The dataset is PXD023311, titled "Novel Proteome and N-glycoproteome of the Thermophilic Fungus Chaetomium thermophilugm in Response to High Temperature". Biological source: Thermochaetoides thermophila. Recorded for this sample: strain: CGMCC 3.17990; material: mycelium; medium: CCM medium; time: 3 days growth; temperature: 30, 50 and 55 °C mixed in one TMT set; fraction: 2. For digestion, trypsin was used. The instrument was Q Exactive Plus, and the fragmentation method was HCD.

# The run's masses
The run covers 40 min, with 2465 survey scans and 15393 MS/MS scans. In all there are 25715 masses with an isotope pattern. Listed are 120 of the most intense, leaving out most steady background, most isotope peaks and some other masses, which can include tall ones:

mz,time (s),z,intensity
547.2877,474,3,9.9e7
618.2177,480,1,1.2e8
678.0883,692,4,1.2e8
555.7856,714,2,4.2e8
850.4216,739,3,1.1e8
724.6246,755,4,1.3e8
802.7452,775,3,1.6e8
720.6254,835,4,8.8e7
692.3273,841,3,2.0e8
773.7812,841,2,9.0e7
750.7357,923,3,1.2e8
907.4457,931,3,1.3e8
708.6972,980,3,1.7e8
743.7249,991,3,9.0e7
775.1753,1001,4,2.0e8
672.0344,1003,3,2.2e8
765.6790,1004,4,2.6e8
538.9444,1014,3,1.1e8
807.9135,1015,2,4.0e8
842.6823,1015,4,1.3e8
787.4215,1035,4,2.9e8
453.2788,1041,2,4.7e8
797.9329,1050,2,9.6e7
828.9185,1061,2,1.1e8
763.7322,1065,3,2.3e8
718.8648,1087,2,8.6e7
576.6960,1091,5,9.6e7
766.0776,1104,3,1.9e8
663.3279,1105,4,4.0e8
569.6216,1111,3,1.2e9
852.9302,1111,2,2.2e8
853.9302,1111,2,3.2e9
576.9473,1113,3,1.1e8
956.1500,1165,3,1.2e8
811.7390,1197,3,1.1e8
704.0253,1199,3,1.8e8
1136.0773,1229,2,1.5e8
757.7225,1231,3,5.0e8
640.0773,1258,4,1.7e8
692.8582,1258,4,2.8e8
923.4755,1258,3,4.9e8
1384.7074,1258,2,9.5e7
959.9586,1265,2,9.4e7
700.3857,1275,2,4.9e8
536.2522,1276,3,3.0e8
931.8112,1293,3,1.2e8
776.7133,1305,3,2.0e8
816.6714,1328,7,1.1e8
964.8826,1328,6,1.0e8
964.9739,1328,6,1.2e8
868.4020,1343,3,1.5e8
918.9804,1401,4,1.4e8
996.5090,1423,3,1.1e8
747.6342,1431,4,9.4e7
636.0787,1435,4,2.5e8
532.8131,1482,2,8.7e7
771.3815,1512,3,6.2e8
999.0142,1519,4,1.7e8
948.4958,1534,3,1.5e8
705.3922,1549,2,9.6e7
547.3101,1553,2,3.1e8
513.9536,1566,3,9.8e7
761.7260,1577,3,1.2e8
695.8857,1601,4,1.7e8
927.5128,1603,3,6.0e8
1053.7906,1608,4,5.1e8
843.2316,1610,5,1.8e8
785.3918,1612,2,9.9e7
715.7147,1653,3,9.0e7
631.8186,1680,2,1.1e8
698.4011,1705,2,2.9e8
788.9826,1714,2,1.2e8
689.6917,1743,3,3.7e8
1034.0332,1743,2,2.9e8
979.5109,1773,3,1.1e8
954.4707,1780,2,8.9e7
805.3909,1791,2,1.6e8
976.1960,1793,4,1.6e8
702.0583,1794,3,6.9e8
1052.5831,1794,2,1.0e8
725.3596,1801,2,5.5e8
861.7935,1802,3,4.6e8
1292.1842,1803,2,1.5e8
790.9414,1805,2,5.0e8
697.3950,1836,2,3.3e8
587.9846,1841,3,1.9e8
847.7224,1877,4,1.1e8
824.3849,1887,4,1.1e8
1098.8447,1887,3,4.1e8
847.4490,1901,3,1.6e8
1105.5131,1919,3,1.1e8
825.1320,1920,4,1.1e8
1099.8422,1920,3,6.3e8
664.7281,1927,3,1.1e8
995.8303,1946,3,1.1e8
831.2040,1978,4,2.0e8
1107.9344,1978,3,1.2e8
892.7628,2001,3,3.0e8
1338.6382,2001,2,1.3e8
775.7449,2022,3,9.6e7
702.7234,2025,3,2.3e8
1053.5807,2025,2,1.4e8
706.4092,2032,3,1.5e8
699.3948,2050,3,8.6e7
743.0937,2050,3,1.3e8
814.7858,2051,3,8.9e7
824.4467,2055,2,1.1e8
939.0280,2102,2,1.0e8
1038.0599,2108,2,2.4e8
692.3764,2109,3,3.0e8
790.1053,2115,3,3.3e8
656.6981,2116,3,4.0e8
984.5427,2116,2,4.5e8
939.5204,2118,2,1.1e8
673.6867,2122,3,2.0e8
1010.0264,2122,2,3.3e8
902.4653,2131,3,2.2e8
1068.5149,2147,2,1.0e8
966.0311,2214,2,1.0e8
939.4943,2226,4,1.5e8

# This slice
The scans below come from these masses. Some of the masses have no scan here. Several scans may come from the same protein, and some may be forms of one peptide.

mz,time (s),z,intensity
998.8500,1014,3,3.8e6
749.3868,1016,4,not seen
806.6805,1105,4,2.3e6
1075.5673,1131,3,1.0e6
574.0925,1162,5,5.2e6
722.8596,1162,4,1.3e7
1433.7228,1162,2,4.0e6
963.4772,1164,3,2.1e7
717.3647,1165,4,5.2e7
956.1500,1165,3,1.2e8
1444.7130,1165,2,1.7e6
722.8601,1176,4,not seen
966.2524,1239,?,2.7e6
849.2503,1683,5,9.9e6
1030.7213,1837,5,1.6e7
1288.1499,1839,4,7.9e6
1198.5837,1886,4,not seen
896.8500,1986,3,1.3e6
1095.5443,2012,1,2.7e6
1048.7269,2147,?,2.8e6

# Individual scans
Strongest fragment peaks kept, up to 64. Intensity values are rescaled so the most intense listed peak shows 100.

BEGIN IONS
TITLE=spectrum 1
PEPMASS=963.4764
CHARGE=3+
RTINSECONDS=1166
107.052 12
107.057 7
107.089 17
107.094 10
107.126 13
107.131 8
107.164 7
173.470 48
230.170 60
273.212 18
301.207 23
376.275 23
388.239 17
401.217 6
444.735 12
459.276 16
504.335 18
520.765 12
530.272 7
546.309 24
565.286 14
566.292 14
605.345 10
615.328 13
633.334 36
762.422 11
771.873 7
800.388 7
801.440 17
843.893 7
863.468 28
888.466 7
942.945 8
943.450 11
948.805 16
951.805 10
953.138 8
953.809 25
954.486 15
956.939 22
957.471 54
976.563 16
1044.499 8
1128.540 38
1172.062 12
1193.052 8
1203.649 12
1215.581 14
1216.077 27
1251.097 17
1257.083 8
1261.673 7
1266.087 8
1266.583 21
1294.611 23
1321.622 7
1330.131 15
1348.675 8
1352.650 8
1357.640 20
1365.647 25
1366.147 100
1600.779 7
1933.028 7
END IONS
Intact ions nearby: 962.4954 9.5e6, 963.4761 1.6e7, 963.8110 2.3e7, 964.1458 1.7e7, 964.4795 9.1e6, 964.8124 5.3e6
Peak assignments:
* 230.170 = intact tag
* 273.212 = a1
* 301.207 = b1
* 376.275 = y1
* 388.239 = b2
* 459.276 = b3
* 504.335 = y2
* 546.309 = b4
* 615.328 = b5-H2O
* 762.422 = y4
* 771.873 = y12++
* 800.388 = y13++
* 863.468 = y5
* 888.466 = b8
* 957.471 = y17++
* 1044.499 = y19++
* 1128.540 = y21++
* 1172.062 = y22++
* 1215.581 = y23++
* 1216.077 = y23++ isotope
* 1251.097 = y24++
* 1294.611 = y25++
Possible sequences:
1. (+229.16)-ASASSPASSTAAAGSSSGPELTEEQK(+229.16) and a sodium ion in place of a proton (+21.982 Da), position not fixed by the fragments (probable, 90%)
From: Small glutamine-rich tetratricopeptide repeat-containing protein 2-like protein (CTHT_0031300, G0S4K2, Chaetomium thermophilum)

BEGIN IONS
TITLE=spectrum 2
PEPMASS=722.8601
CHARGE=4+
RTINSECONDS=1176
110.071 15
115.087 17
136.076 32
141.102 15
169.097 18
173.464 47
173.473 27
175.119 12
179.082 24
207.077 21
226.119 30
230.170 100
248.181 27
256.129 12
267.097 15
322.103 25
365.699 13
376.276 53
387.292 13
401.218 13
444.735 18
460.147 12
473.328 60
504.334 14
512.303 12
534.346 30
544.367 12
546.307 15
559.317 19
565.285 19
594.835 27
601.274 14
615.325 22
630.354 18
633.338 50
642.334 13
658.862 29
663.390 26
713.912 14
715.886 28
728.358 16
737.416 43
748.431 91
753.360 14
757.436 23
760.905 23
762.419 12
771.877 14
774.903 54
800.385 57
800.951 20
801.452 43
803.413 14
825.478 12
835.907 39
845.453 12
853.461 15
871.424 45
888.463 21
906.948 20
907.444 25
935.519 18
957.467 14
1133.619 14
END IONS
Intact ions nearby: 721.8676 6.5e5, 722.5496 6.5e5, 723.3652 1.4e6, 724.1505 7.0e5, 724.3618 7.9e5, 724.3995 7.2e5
The same neutral mass as scan 1, at another charge and at about the same time. The peaks in common include that scan's b4, b8, y1, y2, y4, y12++, y13++ and y17++.
Peak assignments:
* 230.170 = intact tag
* 256.129 = int. SPA
* 376.276 = y1
* 504.334 = y2
* 546.307 = b4
* 615.325 = b5-H2O
* 633.338 = b5
* 728.358 = y11++
* 762.419 = y4
* 771.877 = y12++
* 800.385 = y13++
* 835.907 = y14++
* 845.453 = y5-H2O
* 871.424 = y15++
* 888.463 = b8
* 906.948 = y16++
* 907.444 = y16++ isotope
* 957.467 = y17++
Possible sequences:
1. (+229.16)-ASASSPASSTAAAGSSSGPELTEEQK(+229.16) with a sodium ion in place of a proton (+21.982 Da) (unlocalised) (probable, 90%)
From: Small glutamine-rich tetratricopeptide repeat-containing protein 2-like protein (CTHT_0031300, G0S4K2, Chaetomium thermophilum)

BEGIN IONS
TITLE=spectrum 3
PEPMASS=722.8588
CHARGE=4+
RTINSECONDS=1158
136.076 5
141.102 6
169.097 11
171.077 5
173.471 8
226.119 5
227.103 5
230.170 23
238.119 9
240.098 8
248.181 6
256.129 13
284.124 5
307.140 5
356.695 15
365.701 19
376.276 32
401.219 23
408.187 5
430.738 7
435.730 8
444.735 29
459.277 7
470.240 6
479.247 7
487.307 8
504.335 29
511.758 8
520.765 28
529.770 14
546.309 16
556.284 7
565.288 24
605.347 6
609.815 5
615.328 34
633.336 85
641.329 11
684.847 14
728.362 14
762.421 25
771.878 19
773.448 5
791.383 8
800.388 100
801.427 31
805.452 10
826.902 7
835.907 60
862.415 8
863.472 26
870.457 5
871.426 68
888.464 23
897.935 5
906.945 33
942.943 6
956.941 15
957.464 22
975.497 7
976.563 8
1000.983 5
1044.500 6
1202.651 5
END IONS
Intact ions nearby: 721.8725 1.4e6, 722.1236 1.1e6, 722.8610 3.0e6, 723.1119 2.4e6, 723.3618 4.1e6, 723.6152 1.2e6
The same neutral mass as scan 1, at another charge and at about the same time. Shared peaks include that scan's y1, y2, y4, y5, y12++, y13++, y17++ and y19++.
Peak assignments:
* 141.102 = int. PA-CO
* 169.097 = int. PA
* 230.170 = intact tag
* 238.119 = int. SPA-H2O
* 256.129 = int. SPA
* 376.276 = y1
* 459.277 = b3
* 487.307 = y2-NH3
* 504.335 = y2
* 546.309 = b4
* 605.347 = a5
* 615.328 = b5-H2O
* 633.336 = b5
* 641.329 = y9++
* 684.847 = y10++
* 728.362 = y11++
* 762.421 = y4
* 771.878 = y12++
* 791.383 = y13-H2O++
* 800.388 = y13++
* 801.427 = b7
* 826.902 = y14-H2O++
* 835.907 = y14++
* 862.415 = y15-H2O++
* 863.472 = y5
* 870.457 = b8-H2O
* 871.426 = y15++
* 888.464 = b8
* 897.935 = y16-H2O++
* 906.945 = y16++
* 957.464 = y17++
* 975.497 = b9
* 1000.983 = y18++
* 1044.500 = y19++
Possible sequences:
1. (+229.16)-ASASSPASSTAAAGSSSGPELTEEQK(+229.16) + a sodium ion in place of a proton (+21.982 Da) (site open) (probable, 90%)
From: Small glutamine-rich tetratricopeptide repeat-containing protein 2-like protein (CTHT_0031300, G0S4K2, Chaetomium thermophilum)

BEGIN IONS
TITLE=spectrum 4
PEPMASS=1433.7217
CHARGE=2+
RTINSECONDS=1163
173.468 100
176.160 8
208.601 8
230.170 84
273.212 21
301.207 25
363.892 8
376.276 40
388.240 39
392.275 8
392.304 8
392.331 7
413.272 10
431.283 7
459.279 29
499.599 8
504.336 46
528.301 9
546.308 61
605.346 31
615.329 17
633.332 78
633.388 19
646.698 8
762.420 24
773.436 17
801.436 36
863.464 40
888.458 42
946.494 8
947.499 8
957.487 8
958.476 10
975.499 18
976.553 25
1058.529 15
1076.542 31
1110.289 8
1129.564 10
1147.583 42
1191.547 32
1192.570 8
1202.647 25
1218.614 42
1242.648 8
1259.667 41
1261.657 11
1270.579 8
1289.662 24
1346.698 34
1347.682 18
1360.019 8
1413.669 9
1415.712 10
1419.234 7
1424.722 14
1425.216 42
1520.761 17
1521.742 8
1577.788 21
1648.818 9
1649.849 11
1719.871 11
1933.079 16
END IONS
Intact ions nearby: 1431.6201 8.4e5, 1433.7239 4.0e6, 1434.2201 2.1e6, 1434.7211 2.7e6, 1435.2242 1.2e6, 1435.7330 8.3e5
Against scan 3, this peptide measures about 21.98 Da lighter. Recurring here: scan 3's b5, b7, b8, b9, y1, y2, y4 and y5. Moved by the same mass, divided by the ion's charge: that scan's y17++ to 946.494.
Peak assignments:
* 230.170 = intact tag
* 273.212 = a1
* 301.207 = b1
* 376.276 = y1
* 388.240 = b2
* 431.283 = a3
* 459.279 = b3
* 504.336 = y2
* 528.301 = b4-H2O
* 546.308 = b4
* 605.346 = a5
* 615.329 = b5-H2O
* 633.332 = b5
* 633.388 = y3
* 762.420 = y4
* 773.436 = a7
* 801.436 = b7
* 863.464 = y5
* 888.458 = b8
* 946.494 = y17++
* 947.499 = a9
* 957.487 = b9-H2O
* 975.499 = b9
* 976.553 = y6
* 1058.529 = b10-H2O
* 1076.542 = b10
* 1129.564 = b11-H2O
* 1147.583 = b11
* 1202.647 = y8
* 1218.614 = b12
* 1242.648 = y9-NH3
* 1259.667 = y9
* 1261.657 = a13
* 1289.662 = b13
* 1346.698 = b14
* 1415.712 = b15-H2O
* 1424.722 = precursor-H2O++
* 1425.216 = precursor-NH3++
* 1520.761 = b16
* 1577.788 = y13
* 1648.818 = y14
* 1719.871 = y15
Possible sequences:
1. (+229.16)-ASASSPASSTAAAGSSSGPELTEEQK(+229.16) (secure, 99%)
From: Small glutamine-rich tetratricopeptide repeat-containing protein 2-like protein (CTHT_0031300, G0S4K2, Chaetomium thermophilum)

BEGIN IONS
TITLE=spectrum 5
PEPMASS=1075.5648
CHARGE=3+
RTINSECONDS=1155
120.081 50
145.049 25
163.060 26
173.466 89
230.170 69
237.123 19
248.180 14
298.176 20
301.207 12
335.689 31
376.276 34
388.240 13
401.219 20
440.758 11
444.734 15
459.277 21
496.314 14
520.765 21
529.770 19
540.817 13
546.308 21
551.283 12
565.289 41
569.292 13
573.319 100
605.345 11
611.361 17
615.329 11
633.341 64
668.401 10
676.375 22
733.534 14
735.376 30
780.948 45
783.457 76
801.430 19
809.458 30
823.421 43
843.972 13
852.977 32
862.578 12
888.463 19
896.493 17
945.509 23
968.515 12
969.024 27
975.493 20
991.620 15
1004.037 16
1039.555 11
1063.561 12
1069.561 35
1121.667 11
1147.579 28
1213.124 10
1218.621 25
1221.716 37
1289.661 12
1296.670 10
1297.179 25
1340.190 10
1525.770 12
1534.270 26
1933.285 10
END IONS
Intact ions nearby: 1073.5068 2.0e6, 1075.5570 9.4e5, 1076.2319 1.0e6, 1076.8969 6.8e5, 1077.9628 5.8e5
Relative to scan 4, the neutral mass is about 358.24 Da heavier. The peaks in common include that scan's b5, b7, b8, b9, b11, b12, b13 and y1. Shifted by that mass: scan 4's y2 to 862.578 (y3 here), y3 to 991.620 (y4 here), y5 to 1221.716 (y6 here).
Peak assignments:
* 230.170 = intact tag
* 301.207 = b1
* 376.276 = y1
* 388.240 = b2
* 459.277 = b3
* 496.314 = y4++
* 546.308 = b4
* 605.345 = a5
* 611.361 = y6++
* 615.329 = b5-H2O
* 633.341 = b5
* 733.534 = y2
* 780.948 = y9++
* 801.430 = b7
* 809.458 = y10++
* 843.972 = y11-H2O++
* 852.977 = y11++
* 862.578 = y3
* 888.463 = b8
* 896.493 = y12++
* 968.515 = y14++
* 969.024 = y14++ isotope
* 975.493 = b9
* 991.620 = y4
* 1004.037 = y15++
* 1039.555 = y16++
* 1069.561 = precursor-H2O+++
* 1147.579 = b11
* 1218.621 = b12
* 1221.716 = y6
* 1289.661 = b13
* 1296.670 = y22++
* 1297.179 = y22++ isotope
* 1340.190 = y23++
Possible sequences:
1. (+229.16)-ASASSPASSTAAAGSSSGPELTEEQ(+0.98)K(+229.16)K(+229.16) (secure, 99%)
From: Small glutamine-rich tetratricopeptide repeat-containing protein 2-like protein (CTHT_0031300, G0S4K2, Chaetomium thermophilum)

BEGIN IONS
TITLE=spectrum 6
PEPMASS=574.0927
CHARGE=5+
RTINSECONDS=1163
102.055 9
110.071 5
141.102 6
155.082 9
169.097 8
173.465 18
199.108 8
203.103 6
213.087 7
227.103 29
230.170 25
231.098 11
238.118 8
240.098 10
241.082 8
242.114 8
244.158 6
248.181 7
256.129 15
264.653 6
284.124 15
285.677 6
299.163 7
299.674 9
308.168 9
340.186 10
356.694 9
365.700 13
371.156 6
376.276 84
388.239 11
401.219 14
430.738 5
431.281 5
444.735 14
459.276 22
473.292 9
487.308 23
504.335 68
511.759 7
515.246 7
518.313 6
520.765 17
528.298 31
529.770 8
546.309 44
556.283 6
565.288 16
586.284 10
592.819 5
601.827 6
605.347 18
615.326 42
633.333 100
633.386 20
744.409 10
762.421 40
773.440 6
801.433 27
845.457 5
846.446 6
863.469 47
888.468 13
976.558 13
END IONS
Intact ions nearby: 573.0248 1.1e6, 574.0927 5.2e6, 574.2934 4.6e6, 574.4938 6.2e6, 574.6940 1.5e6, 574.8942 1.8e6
Same neutral mass as scan 4, at another charge and at about the same time. The peaks in common include that scan's b4, b7, b8, y1, y2, y4, y5 and y6.
Peak assignments:
* 102.055 = imm. E
* 141.102 = int. PA-CO
* 155.082 = int. GP
* 169.097 = int. PA
* 199.108 = int. PE-CO
* 203.103 = int. TE-CO
* 213.087 = int. TE-H2O
* 227.103 = int. PE
* 230.170 = intact tag
* 231.098 = int. TE
* 238.118 = int. SPA-H2O
* 242.114 = int. SGP
* 244.158 = y2-NH3++
* 256.129 = int. SPA
* 284.124 = int. GPE
* 340.186 = int. PEL
* 371.156 = int. SGPE
* 376.276 = y1
* 388.239 = b2
* 431.281 = a3
* 459.276 = b3
* 487.308 = y2-NH3
* 504.335 = y2
* 515.246 = int. PASSTA
* 518.313 = a4
* 528.298 = b4-H2O
* 546.309 = b4
* 592.819 = y8-H2O++
* 601.827 = y8++
* 615.326 = b5-H2O
* 744.409 = y4-H2O
* 762.421 = y4
* 773.440 = a7
* 801.433 = b7
* 845.457 = y5-H2O
* 846.446 = y5-NH3
* 863.469 = y5
* 888.468 = b8
* 976.558 = y6
Possible sequences:
1. (+229.16)-ASASSPASSTAAAGSSSGPELTEEQK(+229.16) (secure, 99%)
From: Small glutamine-rich tetratricopeptide repeat-containing protein 2-like protein (CTHT_0031300, G0S4K2, Chaetomium thermophilum)

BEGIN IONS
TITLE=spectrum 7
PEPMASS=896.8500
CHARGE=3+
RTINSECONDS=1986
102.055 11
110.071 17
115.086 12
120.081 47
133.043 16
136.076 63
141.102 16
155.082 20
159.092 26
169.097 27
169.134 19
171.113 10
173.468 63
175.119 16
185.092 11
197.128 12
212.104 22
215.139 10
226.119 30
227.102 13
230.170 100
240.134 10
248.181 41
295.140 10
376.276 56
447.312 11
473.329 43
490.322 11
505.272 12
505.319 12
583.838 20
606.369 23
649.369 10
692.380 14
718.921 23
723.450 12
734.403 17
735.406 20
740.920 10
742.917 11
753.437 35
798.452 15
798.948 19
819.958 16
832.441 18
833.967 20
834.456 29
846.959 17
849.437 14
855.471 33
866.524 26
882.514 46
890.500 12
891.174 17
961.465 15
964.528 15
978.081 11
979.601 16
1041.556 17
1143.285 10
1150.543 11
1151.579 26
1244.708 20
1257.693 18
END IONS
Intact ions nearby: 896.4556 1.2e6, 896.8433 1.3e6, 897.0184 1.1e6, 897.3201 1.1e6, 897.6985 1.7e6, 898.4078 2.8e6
Peak assignments: none made
Possible sequences: unassigned

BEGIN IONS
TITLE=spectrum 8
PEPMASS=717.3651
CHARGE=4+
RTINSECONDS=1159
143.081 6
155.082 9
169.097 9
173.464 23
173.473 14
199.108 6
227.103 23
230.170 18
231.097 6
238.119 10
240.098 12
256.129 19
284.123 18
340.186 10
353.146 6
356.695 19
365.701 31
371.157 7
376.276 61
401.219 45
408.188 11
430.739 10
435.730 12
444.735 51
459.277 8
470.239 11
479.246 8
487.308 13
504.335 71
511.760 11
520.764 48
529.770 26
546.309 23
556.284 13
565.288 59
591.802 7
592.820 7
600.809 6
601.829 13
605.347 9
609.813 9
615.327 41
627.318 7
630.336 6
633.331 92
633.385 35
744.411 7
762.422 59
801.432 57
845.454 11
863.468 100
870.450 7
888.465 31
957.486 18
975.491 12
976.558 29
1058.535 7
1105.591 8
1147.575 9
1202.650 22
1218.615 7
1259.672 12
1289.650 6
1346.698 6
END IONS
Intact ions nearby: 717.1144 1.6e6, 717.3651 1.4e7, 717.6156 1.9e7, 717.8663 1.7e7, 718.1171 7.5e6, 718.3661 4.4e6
Same neutral mass as scan 4, at another charge and at about the same time. Shared peaks include that scan's y1, y2, y3, y4, y5, y6, y8 and y9.
Peak assignments:
* 143.081 = int. AA
* 155.082 = int. GP
* 169.097 = int. PA
* 199.108 = int. PE-CO
* 227.103 = int. PE
* 230.170 = intact tag
* 231.097 = int. TE
* 238.119 = int. SPA-H2O
* 256.129 = int. SPA
* 284.123 = int. GPE
* 340.186 = int. PEL
* 371.157 = int. SGPE
* 376.276 = y1
* 459.277 = b3
* 487.308 = y2-NH3
* 504.335 = y2
* 546.309 = b4
* 592.820 = y8-H2O++
* 601.829 = y8++
* 615.327 = b5-H2O
* 630.336 = y9++
* 633.385 = y3
* 744.411 = y4-H2O
* 762.422 = y4
* 801.432 = b7
* 845.454 = y5-H2O
* 863.468 = y5
* 870.450 = b8-H2O
* 888.465 = b8
* 957.486 = b9-H2O
* 975.491 = b9
* 976.558 = y6
* 1058.535 = b10-H2O
* 1105.591 = y7
* 1147.575 = b11
* 1202.650 = y8
* 1218.615 = b12
* 1259.672 = y9
* 1289.650 = b13
Possible sequences:
1. (+229.16)-ASASSPASSTAAAGSSSGPELTEEQK(+229.16) (secure, 99%)
From: Small glutamine-rich tetratricopeptide repeat-containing protein 2-like protein (CTHT_0031300, G0S4K2, Chaetomium thermophilum)

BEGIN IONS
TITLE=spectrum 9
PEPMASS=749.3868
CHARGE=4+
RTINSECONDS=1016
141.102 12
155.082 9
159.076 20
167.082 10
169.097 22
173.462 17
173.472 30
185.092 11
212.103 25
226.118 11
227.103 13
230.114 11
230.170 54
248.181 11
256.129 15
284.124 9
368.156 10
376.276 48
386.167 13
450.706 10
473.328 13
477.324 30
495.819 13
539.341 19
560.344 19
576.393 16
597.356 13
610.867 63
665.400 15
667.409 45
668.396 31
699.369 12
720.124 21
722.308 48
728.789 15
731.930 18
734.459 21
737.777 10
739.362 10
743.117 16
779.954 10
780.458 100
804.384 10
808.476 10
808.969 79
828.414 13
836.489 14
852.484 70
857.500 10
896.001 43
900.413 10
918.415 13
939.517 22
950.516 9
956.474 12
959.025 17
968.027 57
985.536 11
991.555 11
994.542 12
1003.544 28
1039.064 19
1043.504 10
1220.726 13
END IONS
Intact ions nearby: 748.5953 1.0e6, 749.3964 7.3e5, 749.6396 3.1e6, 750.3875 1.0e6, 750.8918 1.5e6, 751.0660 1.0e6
Peak assignments:
* 141.102 = int. PA-CO
* 155.082 = int. GP
* 159.076 = b2
* 167.082 = int. SP-H2O
* 169.097 = int. PA
* 185.092 = int. SP
* 212.103 = b3-H2O
* 227.103 = int. PE
* 230.114 = b3
* 230.170 = intact tag
* 256.129 = int. SPA
* 284.124 = int. GPE
* 376.276 = y1
* 386.167 = b5-H2O
* 495.819 = y4++
* 560.344 = y5++
* 610.867 = y6++
* 667.409 = y7++
* 731.930 = y8++
* 780.458 = y9++
* 808.969 = y10++
* 852.484 = y11++
* 896.001 = y12++
* 900.413 = b11-H2O
* 918.415 = b11
* 939.517 = y13++
* 959.025 = y14-H2O++
* 968.027 = y14++
* 994.542 = y15-H2O++
* 1003.544 = y15++
* 1039.064 = y16++
* 1220.726 = y6
Possible sequences:
1. ASASSPASSTAAAGSSSGPELTEEQK(+229.16)K(+229.16) (secure, 99%)
From: Small glutamine-rich tetratricopeptide repeat-containing protein 2-like protein (CTHT_0031300, G0S4K2, Chaetomium thermophilum)

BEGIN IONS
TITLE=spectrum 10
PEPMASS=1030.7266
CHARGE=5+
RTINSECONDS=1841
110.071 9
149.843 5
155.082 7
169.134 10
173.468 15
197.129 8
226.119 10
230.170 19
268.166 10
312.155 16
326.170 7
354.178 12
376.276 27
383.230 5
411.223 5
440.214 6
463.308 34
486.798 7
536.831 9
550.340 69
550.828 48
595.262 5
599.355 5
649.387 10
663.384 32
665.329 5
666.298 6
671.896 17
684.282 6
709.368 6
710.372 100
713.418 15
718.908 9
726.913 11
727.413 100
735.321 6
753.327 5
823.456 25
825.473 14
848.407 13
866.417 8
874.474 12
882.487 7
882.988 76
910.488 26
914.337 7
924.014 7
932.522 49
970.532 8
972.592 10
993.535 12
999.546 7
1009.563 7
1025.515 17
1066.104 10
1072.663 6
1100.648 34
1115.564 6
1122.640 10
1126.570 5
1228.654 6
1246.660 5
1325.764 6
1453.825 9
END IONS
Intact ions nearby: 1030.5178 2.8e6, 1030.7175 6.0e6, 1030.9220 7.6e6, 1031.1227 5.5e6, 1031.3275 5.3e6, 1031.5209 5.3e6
Peak assignments:
* 110.071 = imm. H
* 155.082 = int. PG
* 169.134 = int. PV-CO
* 197.129 = int. PV
* 226.119 = int. QP
* 230.170 = intact tag
* 268.166 = int. PGL
* 312.155 = int. PVD
* 326.170 = int. PVE
* 354.178 = int. QQP
* 376.276 = y1
* 411.223 = int. PVDV
* 440.214 = int. QPVD
* 463.308 = y2
* 486.798 = b4++
* 550.340 = y3
* 550.828 = b5++
* 595.262 = int. PSSHW
* 599.355 = b6++
* 663.384 = b7++
* 665.329 = int. PQQPVD
* 666.298 = int. PSSHWA
* 684.282 = int. PVENED
* 710.372 = y4
* 727.413 = b8++
* 823.456 = y5
* 825.473 = b10++
* 874.474 = b11-NH3++
* 882.988 = b11++
* 910.488 = y6
* 924.014 = b12-NH3++
* 932.522 = b12++
* 970.532 = b22+++
* 972.592 = b4
* 999.546 = b23+++
* 1009.563 = b14++
* 1025.515 = y7
* 1066.104 = b15++
* 1100.648 = b5
* 1122.640 = b16++
* 1126.570 = y8
* 1325.764 = b7
* 1453.825 = b8
Possible sequences:
1. (+229.16)-K(+229.16)EQQQPQQPVDVPGLLPSSHWASIPVENEDDDTDSLC(+57.02)SSK(+229.16) isolated at M+1 (probable, 90%)
2. (+229.16)-K(+229.16)EQQQPQQPVDVPGLLPSSHWASIPVEN(+0.98)EDDDTDSLC(+57.02)SSK(+229.16) (outside chance, 10%)
The extra dalton could be deamidation or an isotope peak.
From: Methyltransferase-like protein (CTHT_0004390, G0RZV9, Chaetomium thermophilum)

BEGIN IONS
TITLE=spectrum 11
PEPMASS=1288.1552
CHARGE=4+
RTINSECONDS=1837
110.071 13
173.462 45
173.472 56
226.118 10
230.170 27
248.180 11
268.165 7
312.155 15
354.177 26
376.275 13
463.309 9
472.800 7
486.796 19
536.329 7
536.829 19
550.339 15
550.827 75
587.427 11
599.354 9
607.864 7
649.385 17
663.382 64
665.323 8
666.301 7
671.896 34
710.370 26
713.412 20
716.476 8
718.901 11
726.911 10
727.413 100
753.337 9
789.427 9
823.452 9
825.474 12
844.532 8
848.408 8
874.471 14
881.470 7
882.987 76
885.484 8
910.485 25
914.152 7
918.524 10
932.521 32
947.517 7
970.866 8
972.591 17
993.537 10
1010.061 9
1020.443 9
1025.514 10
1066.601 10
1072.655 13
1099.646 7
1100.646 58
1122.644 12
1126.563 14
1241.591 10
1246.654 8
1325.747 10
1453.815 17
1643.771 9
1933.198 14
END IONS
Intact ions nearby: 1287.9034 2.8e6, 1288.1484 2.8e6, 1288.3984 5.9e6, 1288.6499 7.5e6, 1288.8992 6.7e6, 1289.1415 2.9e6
Peak assignments:
* 110.071 = imm. H
* 226.118 = int. QP
* 230.170 = intact tag
* 268.165 = int. PGL
* 312.155 = int. PVD
* 354.177 = int. QQP
* 376.275 = y1
* 463.309 = y2
* 486.796 = b4++
* 550.339 = y3
* 550.827 = b5++
* 587.427 = b1
* 599.354 = b6++
* 663.382 = b7++
* 665.323 = int. PQQPVD
* 666.301 = int. PSSHWA
* 710.370 = y4
* 716.476 = b2
* 718.901 = b8-NH3++
* 727.413 = b8++
* 823.452 = y5
* 825.474 = b10++
* 844.532 = b3
* 874.471 = b11-NH3++
* 882.987 = b11++
* 910.485 = y6
* 932.521 = b12++
* 972.591 = b4
* 1020.443 = y16++
* 1025.514 = y7
* 1072.655 = a5
* 1100.646 = b5
* 1122.644 = b16++
* 1126.563 = y8
* 1241.591 = y9
* 1325.747 = b7
* 1453.815 = b8
Possible sequences:
1. (+229.16)-K(+229.16)EQQQPQQPVDVPGLLPSSHWASIPVENEDDDTDSLC(+57.02)SSK(+229.16) isolated at M+1 (probable, 90%)
2. (+229.16)-K(+229.16)EQQQPQQPVDVPGLLPSSHWASIPVEN(+0.98)EDDDTDSLC(+57.02)SSK(+229.16) (outside chance, 10%)
The extra dalton could be deamidation or an isotope peak.
From: Methyltransferase-like protein (CTHT_0004390, G0RZV9, Chaetomium thermophilum)

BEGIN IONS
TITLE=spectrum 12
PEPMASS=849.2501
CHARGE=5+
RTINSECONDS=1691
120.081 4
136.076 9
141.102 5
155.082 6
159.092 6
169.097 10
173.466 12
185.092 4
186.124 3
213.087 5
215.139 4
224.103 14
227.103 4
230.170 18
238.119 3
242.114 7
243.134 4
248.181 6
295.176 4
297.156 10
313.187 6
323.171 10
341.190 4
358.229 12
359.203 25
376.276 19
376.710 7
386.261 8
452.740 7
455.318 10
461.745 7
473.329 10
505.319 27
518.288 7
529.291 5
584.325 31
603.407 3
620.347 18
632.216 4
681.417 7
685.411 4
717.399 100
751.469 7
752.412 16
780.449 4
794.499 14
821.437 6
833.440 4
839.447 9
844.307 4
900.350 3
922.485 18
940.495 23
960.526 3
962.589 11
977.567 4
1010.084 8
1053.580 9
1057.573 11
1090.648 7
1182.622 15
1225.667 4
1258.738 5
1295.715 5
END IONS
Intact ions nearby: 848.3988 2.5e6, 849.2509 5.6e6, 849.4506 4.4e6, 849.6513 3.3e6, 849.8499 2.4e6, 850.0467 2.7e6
Peak assignments:
* 141.102 = int. PA-CO
* 155.082 = int. PG
* 169.097 = int. PA
* 185.092 = int. PD-CO
* 213.087 = int. PD
* 215.139 = int. TI
* 224.103 = int. PGS-H2O
* 227.103 = int. PE
* 230.170 = intact tag
* 242.114 = int. PGS
* 243.134 = int. IE
* 297.156 = int. PAQ
* 323.171 = int. PAPG
* 358.229 = b1
* 359.203 = y4++
* 376.276 = y1
* 455.318 = int. PK(+229.16)
* 505.319 = y2
* 529.291 = y8++
* 584.325 = b3
* 620.347 = y3
* 681.417 = int. PK(+229.16)PE
* 717.399 = y4
* 751.469 = int. PAQPK(+229.16)
* 752.412 = b5
* 794.499 = int. PK(+229.16)PEL
* 821.437 = b6-H2O
* 839.447 = b6
* 922.485 = b7-H2O
* 940.495 = b7
* 960.526 = y7
* 1010.084 = y15++
* 1053.580 = b8
* 1057.573 = y8
* 1182.622 = b9
* 1225.667 = y10
* 1295.715 = b10
Possible sequences:
1. (+229.16)-QPEPASTIELTDGDNEPAQPK(+229.16)PELPAPGSVPDEK(+229.16) isolated at M+1 (probable, 85%)
2. (+229.16)-QPEPASTIELTDGDN(+0.98)EPAQPK(+229.16)PELPAPGSVPDEK(+229.16) (outside chance, 5%)
The extra dalton could be deamidation or an isotope peak.
From: Uncharacterized protein (CTHT_0069290, G0SHA3, Chaetomium thermophilum)

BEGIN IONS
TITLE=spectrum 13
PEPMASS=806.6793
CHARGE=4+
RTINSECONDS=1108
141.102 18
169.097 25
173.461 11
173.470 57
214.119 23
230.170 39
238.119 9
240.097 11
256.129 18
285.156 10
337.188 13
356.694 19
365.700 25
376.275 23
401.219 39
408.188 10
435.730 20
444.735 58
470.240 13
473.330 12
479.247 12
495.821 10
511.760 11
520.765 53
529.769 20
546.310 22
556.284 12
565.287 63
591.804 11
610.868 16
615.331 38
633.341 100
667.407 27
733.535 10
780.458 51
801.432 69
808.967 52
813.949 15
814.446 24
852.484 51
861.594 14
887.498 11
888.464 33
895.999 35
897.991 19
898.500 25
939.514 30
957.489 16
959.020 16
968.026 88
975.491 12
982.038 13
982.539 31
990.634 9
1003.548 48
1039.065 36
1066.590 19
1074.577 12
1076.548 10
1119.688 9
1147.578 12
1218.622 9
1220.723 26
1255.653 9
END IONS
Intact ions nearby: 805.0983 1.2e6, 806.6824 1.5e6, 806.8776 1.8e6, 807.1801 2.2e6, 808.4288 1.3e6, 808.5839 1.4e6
Relative to scan 9, the neutral mass is about 229.17 Da heavier. Recurring here: scan 9's y9++, y10++, y11++, y12++, y13++, y14++, y15++ and y16++. Moved by the same mass: that scan's b11 to 1147.578.
Peak assignments:
* 141.102 = int. PA-CO
* 169.097 = int. PA
* 214.119 = int. AAA
* 230.170 = intact tag
* 238.119 = int. SPA-H2O
* 256.129 = int. SPA
* 376.275 = y1
* 495.821 = y4++
* 546.310 = b4
* 610.868 = y6++
* 615.331 = b5-H2O
* 633.341 = b5
* 667.407 = y7++
* 733.535 = y2
* 780.458 = y9++
* 801.432 = b7
* 808.967 = y10++
* 852.484 = y11++
* 861.594 = y3
* 888.464 = b8
* 895.999 = y12++
* 939.514 = y13++
* 957.489 = b9-H2O
* 959.020 = y14-H2O++
* 968.026 = y14++
* 975.491 = b9
* 990.634 = y4
* 1003.548 = y15++
* 1039.065 = y16++
* 1074.577 = y17++
* 1076.548 = b10
* 1119.688 = y5
* 1147.578 = b11
* 1218.622 = b12
* 1220.723 = y6
Possible sequences:
1. (+229.16)-ASASSPASSTAAAGSSSGPELTEEQK(+229.16)K(+229.16) (secure, 99%)
From: Small glutamine-rich tetratricopeptide repeat-containing protein 2-like protein (CTHT_0031300, G0S4K2, Chaetomium thermophilum)

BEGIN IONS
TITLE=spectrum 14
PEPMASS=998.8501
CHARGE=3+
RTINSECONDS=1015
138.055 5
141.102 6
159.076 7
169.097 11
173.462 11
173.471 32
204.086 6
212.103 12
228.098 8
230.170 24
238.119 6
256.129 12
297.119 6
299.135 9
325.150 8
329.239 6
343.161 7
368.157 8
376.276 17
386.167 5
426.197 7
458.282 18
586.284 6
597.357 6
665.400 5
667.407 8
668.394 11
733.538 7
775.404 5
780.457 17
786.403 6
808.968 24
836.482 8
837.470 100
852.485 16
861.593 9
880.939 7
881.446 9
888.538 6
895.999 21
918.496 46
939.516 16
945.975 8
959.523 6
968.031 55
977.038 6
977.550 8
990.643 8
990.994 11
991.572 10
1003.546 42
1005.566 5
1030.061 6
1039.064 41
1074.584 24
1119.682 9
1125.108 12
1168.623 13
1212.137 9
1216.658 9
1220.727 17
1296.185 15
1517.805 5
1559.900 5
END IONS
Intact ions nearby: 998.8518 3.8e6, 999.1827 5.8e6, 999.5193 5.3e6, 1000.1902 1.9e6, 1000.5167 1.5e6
The same neutral mass as scan 9, in a different charge state and at about the same time. Shared peaks include scan 9's y9++, y10++, y11++, y12++, y13++, y14++, y15++ and y16++.
Peak assignments:
* 141.102 = int. PA-CO
* 159.076 = b2
* 169.097 = int. PA
* 212.103 = b3-H2O
* 230.170 = intact tag
* 238.119 = int. SPA-H2O
* 256.129 = int. SPA
* 299.135 = b4-H2O
* 343.161 = int. ASSP
* 376.276 = y1
* 386.167 = b5-H2O
* 667.407 = y7++
* 733.538 = y2
* 780.457 = y9++
* 808.968 = y10++
* 852.485 = y11++
* 861.593 = y3
* 895.999 = y12++
* 939.516 = y13++
* 959.523 = y14-NH3++
* 968.031 = y14++
* 990.643 = y4
* 1003.546 = y15++
* 1030.061 = y16-H2O++
* 1039.064 = y16++
* 1074.584 = y17++
* 1119.682 = y5
* 1125.108 = y18++
* 1168.623 = y19++
* 1212.137 = y20++
* 1220.727 = y6
* 1296.185 = y22++
* 1559.900 = y9
Possible sequences:
1. ASASSPASSTAAAGSSSGPELTEEQK(+229.16)K(+229.16) (secure, 99%)
From: Small glutamine-rich tetratricopeptide repeat-containing protein 2-like protein (CTHT_0031300, G0S4K2, Chaetomium thermophilum)

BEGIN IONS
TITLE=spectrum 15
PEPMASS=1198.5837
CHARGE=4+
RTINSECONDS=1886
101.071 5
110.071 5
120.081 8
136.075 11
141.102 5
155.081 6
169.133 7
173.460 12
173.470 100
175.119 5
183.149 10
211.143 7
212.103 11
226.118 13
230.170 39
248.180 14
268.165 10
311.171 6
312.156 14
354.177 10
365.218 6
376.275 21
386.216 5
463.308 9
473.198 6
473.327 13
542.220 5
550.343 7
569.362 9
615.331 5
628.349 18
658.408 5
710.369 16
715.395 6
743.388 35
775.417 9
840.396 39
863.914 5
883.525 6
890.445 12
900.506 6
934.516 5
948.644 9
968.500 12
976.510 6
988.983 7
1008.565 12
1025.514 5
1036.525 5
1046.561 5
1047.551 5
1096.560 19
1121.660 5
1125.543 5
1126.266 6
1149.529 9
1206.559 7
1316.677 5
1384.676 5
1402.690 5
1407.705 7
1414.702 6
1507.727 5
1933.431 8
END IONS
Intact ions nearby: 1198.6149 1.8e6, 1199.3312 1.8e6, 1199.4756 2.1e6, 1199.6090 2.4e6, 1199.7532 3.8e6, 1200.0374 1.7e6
Peak assignments:
* 101.071 = imm. Q
* 110.071 = imm. H
* 230.170 = intact tag
* 376.275 = y1
* 463.308 = y2
* 550.343 = y3
* 615.331 = b3
* 710.369 = y4
* 715.395 = a4
* 743.388 = b4
* 968.500 = b6
* 1025.514 = y7
* 1096.560 = b7
* 1407.705 = b10
Possible sequences:
1. (+229.16)-EQQQPQQPVDVPGLLPSSHWASIPVENEDDDTDSLC(+57.02)SSK(+229.16) (probable, 90%)
From: Methyltransferase-like protein (CTHT_0004390, G0RZV9, Chaetomium thermophilum)

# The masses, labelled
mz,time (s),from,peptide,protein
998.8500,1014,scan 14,ASASSPASSTAAAGSSSGPELTEEQK(+229.16)K(+229.16),Small glutamine-rich tetratricopeptide repeat-containing protein 2-like protein (G0S4K2)
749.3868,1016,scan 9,ASASSPASSTAAAGSSSGPELTEEQK(+229.16)K(+229.16),Small glutamine-rich tetratricopeptide repeat-containing protein 2-like protein (G0S4K2)
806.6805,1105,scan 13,(+229.16)-ASASSPASSTAAAGSSSGPELTEEQK(+229.16)K(+229.16),Small glutamine-rich tetratricopeptide repeat-containing protein 2-like protein (G0S4K2)
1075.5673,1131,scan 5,(+229.16)-ASASSPASSTAAAGSSSGPELTEEQ(+0.98)K(+229.16)K(+229.16),Small glutamine-rich tetratricopeptide repeat-containing protein 2-like protein (G0S4K2)
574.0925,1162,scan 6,(+229.16)-ASASSPASSTAAAGSSSGPELTEEQK(+229.16),Small glutamine-rich tetratricopeptide repeat-containing protein 2-like protein (G0S4K2)
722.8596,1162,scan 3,(+229.16)-ASASSPASSTAAAGSSSGPELTEEQK(+229.16) + a sodium ion in place of a proton (+21.982 Da) (site open),Small glutamine-rich tetratricopeptide repeat-containing protein 2-like protein (G0S4K2)
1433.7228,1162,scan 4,(+229.16)-ASASSPASSTAAAGSSSGPELTEEQK(+229.16),Small glutamine-rich tetratricopeptide repeat-containing protein 2-like protein (G0S4K2)
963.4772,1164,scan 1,"(+229.16)-ASASSPASSTAAAGSSSGPELTEEQK(+229.16) plus a sodium ion in place of a proton (+21.982 Da), site not determined",Small glutamine-rich tetratricopeptide repeat-containing protein 2-like protein (G0S4K2)
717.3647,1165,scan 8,(+229.16)-ASASSPASSTAAAGSSSGPELTEEQK(+229.16),Small glutamine-rich tetratricopeptide repeat-containing protein 2-like protein (G0S4K2)
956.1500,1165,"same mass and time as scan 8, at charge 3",(+229.16)-ASASSPASSTAAAGSSSGPELTEEQK(+229.16),Small glutamine-rich tetratricopeptide repeat-containing protein 2-like protein (G0S4K2)
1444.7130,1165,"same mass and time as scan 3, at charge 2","(+229.16)-ASASSPASSTAAAGSSSGPELTEEQK(+229.16) and a sodium ion in place of a proton (+21.982 Da), position not fixed by the fragments",Small glutamine-rich tetratricopeptide repeat-containing protein 2-like protein (G0S4K2)
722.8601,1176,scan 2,"(+229.16)-ASASSPASSTAAAGSSSGPELTEEQK(+229.16), carrying a sodium ion in place of a proton (+21.982 Da) at an undetermined site",Small glutamine-rich tetratricopeptide repeat-containing protein 2-like protein (G0S4K2)
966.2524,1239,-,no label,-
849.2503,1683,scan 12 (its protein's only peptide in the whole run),(+229.16)-QPEPASTIELTDGDNEPAQPK(+229.16)PELPAPGSVPDEK(+229.16) isolated at M+1,Uncharacterized protein (G0SHA3) (rests on one peptide)
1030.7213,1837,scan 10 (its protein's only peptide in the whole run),(+229.16)-K(+229.16)EQQQPQQPVDVPGLLPSSHWASIPVENEDDDTDSLC(+57.02)SSK(+229.16) isolated at M+1,Methyltransferase-like protein (G0RZV9) (rests on one peptide)
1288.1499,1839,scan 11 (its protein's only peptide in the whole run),(+229.16)-K(+229.16)EQQQPQQPVDVPGLLPSSHWASIPVENEDDDTDSLC(+57.02)SSK(+229.16) isolated at M+1,Methyltransferase-like protein (G0RZV9) (rests on one peptide)
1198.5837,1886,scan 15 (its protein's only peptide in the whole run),(+229.16)-EQQQPQQPVDVPGLLPSSHWASIPVENEDDDTDSLC(+57.02)SSK(+229.16),Methyltransferase-like protein (G0RZV9) (rests on one peptide)
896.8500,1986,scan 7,no label,-
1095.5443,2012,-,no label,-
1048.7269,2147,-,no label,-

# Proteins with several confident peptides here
- Scans 1, 2, 3, 4, 5, 6, 8, 9, 13 and 14: 2 peptides of Small glutamine-rich tetratricopeptide repeat-containing protein 2-like protein (CTHT_0031300, G0S4K2, Chaetomium thermophilum). These scans cover residues 83-109 of its 356 residues.
- Scans 10, 11 and 15: 2 peptides of Methyltransferase-like protein (CTHT_0004390, G0RZV9, Chaetomium thermophilum). These scans cover residues 9-48 of its 352 residues.